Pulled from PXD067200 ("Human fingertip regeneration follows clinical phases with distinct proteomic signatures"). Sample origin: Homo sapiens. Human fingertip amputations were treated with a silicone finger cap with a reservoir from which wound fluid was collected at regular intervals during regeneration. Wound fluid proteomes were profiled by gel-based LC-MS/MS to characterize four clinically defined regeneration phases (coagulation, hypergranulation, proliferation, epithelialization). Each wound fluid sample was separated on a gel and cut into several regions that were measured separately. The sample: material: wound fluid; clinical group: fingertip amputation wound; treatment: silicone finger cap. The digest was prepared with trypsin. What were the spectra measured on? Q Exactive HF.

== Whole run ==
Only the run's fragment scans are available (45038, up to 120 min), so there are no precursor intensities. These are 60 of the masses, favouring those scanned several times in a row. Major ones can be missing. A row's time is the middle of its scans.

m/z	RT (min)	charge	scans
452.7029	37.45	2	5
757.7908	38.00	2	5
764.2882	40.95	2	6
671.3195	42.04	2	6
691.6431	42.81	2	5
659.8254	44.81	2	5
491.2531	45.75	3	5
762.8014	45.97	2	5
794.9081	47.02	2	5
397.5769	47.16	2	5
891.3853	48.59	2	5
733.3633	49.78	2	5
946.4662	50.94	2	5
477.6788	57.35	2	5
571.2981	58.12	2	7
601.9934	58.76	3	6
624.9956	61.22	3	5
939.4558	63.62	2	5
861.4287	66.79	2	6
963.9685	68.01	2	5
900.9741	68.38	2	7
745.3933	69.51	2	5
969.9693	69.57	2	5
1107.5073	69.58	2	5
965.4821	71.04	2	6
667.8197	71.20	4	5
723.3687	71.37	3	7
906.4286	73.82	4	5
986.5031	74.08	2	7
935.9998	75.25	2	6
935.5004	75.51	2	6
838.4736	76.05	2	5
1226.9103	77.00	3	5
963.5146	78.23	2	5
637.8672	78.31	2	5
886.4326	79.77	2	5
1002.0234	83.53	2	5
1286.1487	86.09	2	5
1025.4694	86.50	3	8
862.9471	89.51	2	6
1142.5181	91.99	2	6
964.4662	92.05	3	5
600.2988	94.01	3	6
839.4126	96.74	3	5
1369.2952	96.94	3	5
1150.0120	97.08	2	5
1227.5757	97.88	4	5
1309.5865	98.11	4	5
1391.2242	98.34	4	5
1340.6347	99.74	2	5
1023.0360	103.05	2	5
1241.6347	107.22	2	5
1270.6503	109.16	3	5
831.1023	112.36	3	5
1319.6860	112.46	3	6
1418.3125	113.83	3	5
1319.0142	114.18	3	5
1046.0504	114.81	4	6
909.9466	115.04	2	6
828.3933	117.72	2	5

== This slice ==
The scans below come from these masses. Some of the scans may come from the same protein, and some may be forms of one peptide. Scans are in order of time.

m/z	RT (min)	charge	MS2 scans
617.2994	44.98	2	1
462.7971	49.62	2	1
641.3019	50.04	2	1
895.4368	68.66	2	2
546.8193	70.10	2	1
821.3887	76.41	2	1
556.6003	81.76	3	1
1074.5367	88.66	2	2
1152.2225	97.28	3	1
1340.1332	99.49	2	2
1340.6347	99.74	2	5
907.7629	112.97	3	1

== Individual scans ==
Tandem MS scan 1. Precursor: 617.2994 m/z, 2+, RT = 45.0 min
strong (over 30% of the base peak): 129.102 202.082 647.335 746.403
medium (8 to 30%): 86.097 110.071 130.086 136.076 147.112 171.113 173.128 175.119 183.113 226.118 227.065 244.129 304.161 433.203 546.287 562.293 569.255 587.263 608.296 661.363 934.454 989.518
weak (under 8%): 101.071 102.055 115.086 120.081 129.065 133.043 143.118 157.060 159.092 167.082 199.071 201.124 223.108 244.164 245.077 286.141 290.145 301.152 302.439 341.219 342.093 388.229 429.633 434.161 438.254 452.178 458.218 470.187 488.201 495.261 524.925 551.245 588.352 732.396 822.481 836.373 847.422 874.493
Leading candidate: (+42.01)-SDDKVTLEER 90%
Source protein: Complement C3 (C3, P01024)
Marked peaks:
86.097 → Imm-L/I
102.055 → a1
173.128 → int VT-CO
175.119 → y1
183.113 → int VT-H2O
201.124 → int VT
227.065 → b2-H2O
244.129 → int DK
245.077 → b2
304.161 → y2
342.093 → b3-H2O
433.203 → y3
470.187 → b4-H2O
488.201 → b4
495.261 → y8 2+
546.287 → y4
569.255 → b5-H2O
587.263 → b5
608.296 → parent-H2O 2+
647.335 → y5
746.403 → y6
874.493 → y7
989.518 → y8

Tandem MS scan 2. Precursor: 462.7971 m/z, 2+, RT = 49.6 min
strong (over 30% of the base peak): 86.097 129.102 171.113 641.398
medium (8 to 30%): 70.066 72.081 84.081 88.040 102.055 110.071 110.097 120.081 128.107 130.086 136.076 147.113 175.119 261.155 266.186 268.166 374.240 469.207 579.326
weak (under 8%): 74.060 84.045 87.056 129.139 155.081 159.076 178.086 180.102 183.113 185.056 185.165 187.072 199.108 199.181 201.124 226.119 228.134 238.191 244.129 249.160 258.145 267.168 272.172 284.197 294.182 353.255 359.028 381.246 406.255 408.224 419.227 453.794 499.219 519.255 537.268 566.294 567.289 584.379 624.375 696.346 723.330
Leading candidate: LK(+42.01)GPLLNK 80% / (+42.01)-LKGPLLNK 10%
Localization is not certain.
Source protein: Complement C3 (C3, P01024)
Marked peaks for the first candidate:
70.066 → Imm-P
84.081 → Imm-K-NH3
86.097 → Imm-L/I
87.056 → Imm-N
129.102 → y1-H2O
130.086 → y1-NH3
147.113 → y1
244.129 → y2-NH3
261.155 → y2
266.186 → b2-H2O
267.168 → b2-NH3
268.166 → int GPL
284.197 → b2
374.240 → y3
406.255 → y7 2+
453.794 → parent-H2O 2+
584.379 → y5
624.375 → y6-NH3
641.398 → y6

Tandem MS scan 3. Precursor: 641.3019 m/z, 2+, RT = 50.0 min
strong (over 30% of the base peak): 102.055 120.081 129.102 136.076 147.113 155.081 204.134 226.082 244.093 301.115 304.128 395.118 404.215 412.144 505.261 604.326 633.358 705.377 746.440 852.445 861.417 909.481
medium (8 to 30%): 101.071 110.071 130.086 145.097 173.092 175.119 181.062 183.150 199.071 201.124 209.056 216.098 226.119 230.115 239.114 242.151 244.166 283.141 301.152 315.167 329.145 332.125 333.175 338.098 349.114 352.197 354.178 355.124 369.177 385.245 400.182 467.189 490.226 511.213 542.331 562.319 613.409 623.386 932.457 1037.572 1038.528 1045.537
Leading candidate: ENEGFTVTAEGK 99%
Source protein: Complement C3 (C3, P01024)
Marked peaks:
102.055 → a1
120.081 → Imm-F
129.102 → y1-H2O
130.086 → y1-NH3
147.113 → y1
201.124 → int TV
204.134 → y2
216.098 → a2
226.082 → b2-H2O
244.093 → b2
301.115 → int NEG
315.167 → y3-H2O
333.175 → y3
355.124 → b3-H2O
404.215 → y4
412.144 → b4-H2O
505.261 → y5
604.326 → y6
705.377 → y7
852.445 → y8
909.481 → y9
1038.528 → y10
Likely interfering peptide: ATAGAYIASQTVK (2+), giving b2 173.092, b4 301.152, y5 562.319, y6 633.358, y7 746.440

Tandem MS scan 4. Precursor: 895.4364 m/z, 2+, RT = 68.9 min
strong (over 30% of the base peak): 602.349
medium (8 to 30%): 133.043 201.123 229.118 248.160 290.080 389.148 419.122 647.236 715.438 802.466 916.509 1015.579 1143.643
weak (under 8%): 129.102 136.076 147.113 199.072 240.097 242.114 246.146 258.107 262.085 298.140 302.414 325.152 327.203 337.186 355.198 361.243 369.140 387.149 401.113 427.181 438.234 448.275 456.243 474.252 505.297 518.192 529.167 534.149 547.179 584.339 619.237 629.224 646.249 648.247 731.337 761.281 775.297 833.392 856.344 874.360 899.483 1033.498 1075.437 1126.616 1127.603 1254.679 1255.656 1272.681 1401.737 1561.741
Leading candidate: DIC(+57.02)EEQVNSLPGSITK 99%
Source protein: Complement C3 (C3, P01024)
Marked peaks:
129.102 → y1-H2O
133.043 → Imm-C(cam)
147.113 → y1
201.123 → a2
229.118 → b2
240.097 → int EQ-H2O
242.114 → int PGS
248.160 → y2
258.107 → int EQ
262.085 → int C(+57.02)E-CO
290.080 → int C(+57.02)E
355.198 → int SLPG
361.243 → y3
369.140 → int EEQ-H2O
387.149 → int EEQ
389.148 → b3
401.113 → int C(+57.02)EE-H2O
419.122 → int C(+57.02)EE
448.275 → y4
456.243 → int PGSIT
505.297 → y5
518.192 → b4
547.179 → int C(+57.02)EEQ
584.339 → y6-H2O
602.349 → y6
619.237 → a5
629.224 → b5-H2O
647.236 → b5
715.438 → y7
775.297 → b6
802.466 → y8
856.344 → b7-H2O
874.360 → b7
899.483 → y9-NH3
916.509 → y9
1015.579 → y10
1075.437 → b9
1126.616 → y11-NH3
1143.643 → y11
1254.679 → y12-H2O
1255.656 → y12-NH3
1272.681 → y12
1401.737 → y13
1561.741 → y14

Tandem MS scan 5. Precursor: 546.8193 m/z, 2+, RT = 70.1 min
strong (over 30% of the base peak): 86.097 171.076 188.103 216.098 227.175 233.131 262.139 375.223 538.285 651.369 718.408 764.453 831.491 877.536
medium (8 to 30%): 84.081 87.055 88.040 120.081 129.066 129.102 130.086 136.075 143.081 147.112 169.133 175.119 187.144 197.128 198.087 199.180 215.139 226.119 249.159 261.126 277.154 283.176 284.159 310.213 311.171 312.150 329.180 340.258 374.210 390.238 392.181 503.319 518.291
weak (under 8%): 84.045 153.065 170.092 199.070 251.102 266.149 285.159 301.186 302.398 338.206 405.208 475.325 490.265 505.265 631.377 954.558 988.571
Leading candidate: NTLIIYLDK 99%
Source protein: Complement C3 (C3, P01024)
Marked peaks:
84.081 → Imm-K-NH3
86.097 → Imm-L/I
87.055 → a1
88.040 → Imm-D
129.102 → y1-H2O
130.086 → y1-NH3
136.075 → Imm-Y
147.112 → y1
187.144 → int TL-CO
188.103 → a2
197.128 → int TL-H2O
198.087 → b2-H2O
199.070 → b2-NH3
199.180 → int LI-CO
215.139 → int TL
216.098 → b2
227.175 → int LI
249.159 → int IY-CO
262.139 → y2
277.154 → int IY
301.186 → a3
311.171 → b3-H2O
329.180 → b3
340.258 → int LII
375.223 → y3
390.238 → int IIY
392.181 → int YLD
503.319 → int LIIY
505.265 → int IYLD
538.285 → y4
651.369 → y5
718.408 → b6
764.453 → y6
831.491 → b7
877.536 → y7

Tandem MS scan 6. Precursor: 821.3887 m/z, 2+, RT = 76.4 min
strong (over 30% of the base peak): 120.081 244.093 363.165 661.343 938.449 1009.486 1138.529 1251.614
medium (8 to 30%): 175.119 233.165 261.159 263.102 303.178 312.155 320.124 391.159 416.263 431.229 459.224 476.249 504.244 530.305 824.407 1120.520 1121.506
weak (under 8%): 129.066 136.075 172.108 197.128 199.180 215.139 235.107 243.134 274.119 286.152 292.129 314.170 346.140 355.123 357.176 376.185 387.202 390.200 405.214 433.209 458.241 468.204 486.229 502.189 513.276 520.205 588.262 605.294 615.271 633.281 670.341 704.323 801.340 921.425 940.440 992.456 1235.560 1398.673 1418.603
Leading candidate: AGDFLEANYMNLQR 99%
Source protein: Complement C3 (C3, P01024)
Marked peaks:
120.081 → Imm-F
129.066 → b2
136.075 → Imm-Y
175.119 → y1
215.139 → int LE-CO
233.165 → int FL-CO
235.107 → int DF-CO
243.134 → int LE
244.093 → b3
261.159 → int FL
263.102 → int DF
286.152 → y2-NH3
303.178 → y2
314.170 → int LEA
320.124 → int GDF
363.165 → a4
376.185 → int DFL
390.200 → int FLE
391.159 → b4
416.263 → y3
433.209 → int GDFL
476.249 → a5
486.229 → b5-H2O
504.244 → b5
513.276 → y4-NH3
530.305 → y4
605.294 → a6
615.271 → b6-H2O
633.281 → b6
661.343 → y5
704.323 → b7
801.340 → b8-NH3
824.407 → y6
921.425 → y7-NH3
938.449 → y7
992.456 → y8-NH3
1009.486 → y8
1120.520 → y9-H2O
1121.506 → y9-NH3
1138.529 → y9
1251.614 → y10
1398.673 → y11

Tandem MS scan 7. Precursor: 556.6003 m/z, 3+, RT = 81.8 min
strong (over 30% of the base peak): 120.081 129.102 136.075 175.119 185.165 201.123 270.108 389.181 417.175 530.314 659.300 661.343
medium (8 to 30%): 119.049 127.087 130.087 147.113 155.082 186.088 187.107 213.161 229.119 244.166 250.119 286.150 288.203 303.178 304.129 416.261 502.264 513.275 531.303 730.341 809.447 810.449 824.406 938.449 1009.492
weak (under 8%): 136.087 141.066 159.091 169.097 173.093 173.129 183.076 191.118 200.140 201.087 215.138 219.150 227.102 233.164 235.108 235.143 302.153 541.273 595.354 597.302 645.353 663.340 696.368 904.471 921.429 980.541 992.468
Compared with scan 6, the neutral mass is about 26.02 Da heavier. The peaks in common include scan 6's y1, y2, y3, y5, y6, y7 and y8. Shifted by that mass: scan 6's b2 to 155.082, b3 to 270.108, b4 to 417.175, b6 to 659.300, b7 to 730.341.
Leading candidate: (+26.02)-AGDFLEANYMNLQR 90%
Source protein: Complement C3 (C3, P01024)
Marked peaks:
120.081 → Imm-F
127.087 → a2
136.075 → Imm-Y
155.082 → b2
173.093 → int EA-CO
175.119 → y1
183.076 → int EA-H2O
186.088 → int AN
201.087 → int EA
270.108 → b3
286.150 → y2-NH3
303.178 → y2
389.181 → a4
416.261 → y3
417.175 → b4
513.275 → y4-NH3
659.300 → b6
661.343 → y5
730.341 → b7
824.406 → y6
921.429 → y7-NH3
938.449 → y7
992.468 → y8-NH3
1009.492 → y8

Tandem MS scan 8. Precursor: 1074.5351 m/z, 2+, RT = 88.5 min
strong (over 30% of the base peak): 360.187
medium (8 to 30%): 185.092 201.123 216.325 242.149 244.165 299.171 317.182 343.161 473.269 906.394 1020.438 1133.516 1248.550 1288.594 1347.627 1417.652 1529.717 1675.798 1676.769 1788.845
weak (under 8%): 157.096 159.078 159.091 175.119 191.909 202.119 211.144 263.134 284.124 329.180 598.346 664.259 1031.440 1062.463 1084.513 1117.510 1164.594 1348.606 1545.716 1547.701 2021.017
Leading candidate: DAPDHQELNLDVSLQLPSR(+0.98) 90%
Source protein: Complement C3 (C3, P01024)
Marked peaks:
157.096 → int PS-CO
159.078 → a2
185.092 → int PS
201.123 → int SL
211.144 → int LP
242.149 → int LQ
263.134 → y2
284.124 → b3
329.180 → int SLQ
343.161 → y3-NH3
360.187 → y3
473.269 → y4
664.259 → b6
906.394 → b8
1020.438 → b9
1133.516 → b10
1248.550 → b11
1347.627 → b12
1529.717 → b14-H2O
1675.798 → b15
1788.845 → b16

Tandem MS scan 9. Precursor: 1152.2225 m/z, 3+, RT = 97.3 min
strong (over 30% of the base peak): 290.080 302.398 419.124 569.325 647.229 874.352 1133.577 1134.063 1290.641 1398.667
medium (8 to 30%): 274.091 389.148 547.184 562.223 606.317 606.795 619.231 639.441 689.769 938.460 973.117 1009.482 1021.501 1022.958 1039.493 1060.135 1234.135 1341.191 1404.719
Leading candidate: DIC(+57.02)EEQVNSLPGSITK(+42.05)AGDFLEANYMNLQR 35%
Source protein: Complement C3 (C3, P01024), if the peptide is right
Marked peaks:
389.148 → b3
419.124 → int C(+57.02)EE
647.229 → b5
874.352 → b7
938.460 → y7
1009.482 → y8
1134.063 → y20 2+
1234.135 → y22 2+
1398.667 → y11
1404.719 → y25 2+

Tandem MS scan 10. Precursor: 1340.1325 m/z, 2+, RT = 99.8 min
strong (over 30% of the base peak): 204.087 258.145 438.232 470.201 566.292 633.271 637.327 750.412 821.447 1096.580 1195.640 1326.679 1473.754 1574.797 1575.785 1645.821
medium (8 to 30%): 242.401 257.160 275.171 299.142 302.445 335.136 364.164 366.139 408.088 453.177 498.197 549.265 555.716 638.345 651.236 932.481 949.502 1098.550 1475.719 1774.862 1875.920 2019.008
Leading candidate: YYGGGYGSTQATFMVFQALAQYQK 99%
Source protein: Complement C3 (C3, P01024)
Marked peaks:
257.160 → y2-H2O
258.145 → y2-NH3
275.171 → y2
299.142 → a2
335.136 → int YGGG
366.139 → b3-H2O
438.232 → y3
470.201 → a5
498.197 → b5
549.265 → y4-NH3
566.292 → y4
637.327 → y5
750.412 → y6
821.447 → y7
932.481 → y8-NH3
949.502 → y8
1096.580 → y9
1195.640 → y10
1326.679 → y11
1473.754 → y12
1574.797 → y13
1645.821 → y14
2019.008 → y18

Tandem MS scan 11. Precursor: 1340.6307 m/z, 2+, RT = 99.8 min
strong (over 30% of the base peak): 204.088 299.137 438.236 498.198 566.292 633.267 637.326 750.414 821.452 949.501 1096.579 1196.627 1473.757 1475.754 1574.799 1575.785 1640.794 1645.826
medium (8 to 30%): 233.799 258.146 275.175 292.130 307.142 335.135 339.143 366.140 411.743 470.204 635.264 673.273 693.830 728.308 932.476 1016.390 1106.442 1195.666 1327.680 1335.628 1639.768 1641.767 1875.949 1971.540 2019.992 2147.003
Compared with scan 10, this peptide measures about 1.00 Da heavier. Shared peaks include scan 10's y5, y6, y7, y8, y9, y12, y13 and y14. Shifted by that mass: scan 10's y18 to 2019.992.
Leading candidate: YYGGGYGSTQ(+0.98)ATFMVFQALAQYQK 70% / YYGGGYGSTQATFMVFQALAQYQK at M+1 25%
The extra dalton could be deamidation or an isotope peak.
Source protein: Complement C3 (C3, P01024)
Marked peaks for the first candidate:
258.146 → y2-NH3
275.175 → y2
292.130 → int QY
299.137 → a2
335.135 → int YGGG
366.140 → b3-H2O
438.236 → y3
470.204 → a5
498.198 → b5
566.292 → y4
637.326 → y5
750.414 → y6
821.452 → y7
932.476 → y8-NH3
949.501 → y8
1096.579 → y9
1106.442 → b11
1473.757 → y12
1574.799 → y13
1645.826 → y14
1875.949 → y16
2019.992 → y18

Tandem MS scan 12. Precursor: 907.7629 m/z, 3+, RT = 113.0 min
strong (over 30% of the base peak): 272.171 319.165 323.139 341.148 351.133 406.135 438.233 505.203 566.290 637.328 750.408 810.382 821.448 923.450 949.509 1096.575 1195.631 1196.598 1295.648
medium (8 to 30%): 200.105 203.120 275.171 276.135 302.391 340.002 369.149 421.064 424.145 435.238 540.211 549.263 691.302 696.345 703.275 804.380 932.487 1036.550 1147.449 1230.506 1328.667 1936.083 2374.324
Relative to scan 10, the neutral mass is about 42.02 Da heavier. Shared peaks include scan 10's y3, y4, y5, y6, y7, y8, y9 and y10. Shifted by that mass: that scan's b5 to 540.211.
Leading candidate: (+42.01)-YYGGGYGSTQATFMVFQALAQYQK 80%
Source protein: Complement C3 (C3, P01024), if the peptide is right
Marked peaks:
275.171 → y2
276.135 → int FQ
319.165 → y5 2+
341.148 → a2
351.133 → b2-H2O
369.149 → b2
438.233 → y3
540.211 → b5
549.263 → y4-NH3
566.290 → y4
637.328 → y5
703.275 → b6
750.408 → y6
821.448 → y7
932.487 → y8-NH3
949.509 → y8
1096.575 → y9
1147.449 → b11
1195.631 → y10
1230.506 → b12-H2O

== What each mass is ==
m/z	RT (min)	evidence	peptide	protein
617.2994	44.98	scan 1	(+42.01)-SDDKVTLEER	C3
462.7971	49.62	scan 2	LK(+42.01)GPLLNK (site uncertain)	C3
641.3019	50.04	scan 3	ENEGFTVTAEGK	C3
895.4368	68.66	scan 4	DIC(+57.02)EEQVNSLPGSITK	C3
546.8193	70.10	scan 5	NTLIIYLDK	C3
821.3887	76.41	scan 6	AGDFLEANYMNLQR	C3
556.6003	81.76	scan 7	(+26.02)-AGDFLEANYMNLQR	C3
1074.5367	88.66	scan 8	DAPDHQELNLDVSLQLPSR(+0.98)	C3
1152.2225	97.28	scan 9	DIC(+57.02)EEQVNSLPGSITK(+42.05)AGDFLEANYMNLQR (only a guess)	C3, if the peptide is right
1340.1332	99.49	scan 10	YYGGGYGSTQATFMVFQALAQYQK	C3
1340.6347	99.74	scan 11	YYGGGYGSTQ(+0.98)ATFMVFQALAQYQK (uncertain)	C3
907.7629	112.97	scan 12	(+42.01)-YYGGGYGSTQATFMVFQALAQYQK (uncertain)	C3, if the peptide is right

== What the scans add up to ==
- Scans 1, 2, 3, 4, 5, 6, 7, 8, 10 and 11: 8 peptides of Complement C3 (C3, P01024). These scans cover residues 1156-1185, 1202-1209, 1261-1303, 1326-1337, 1442-1450 and 1523-1532 of its 1663 residues. Scans 9 and 12 may belong here too.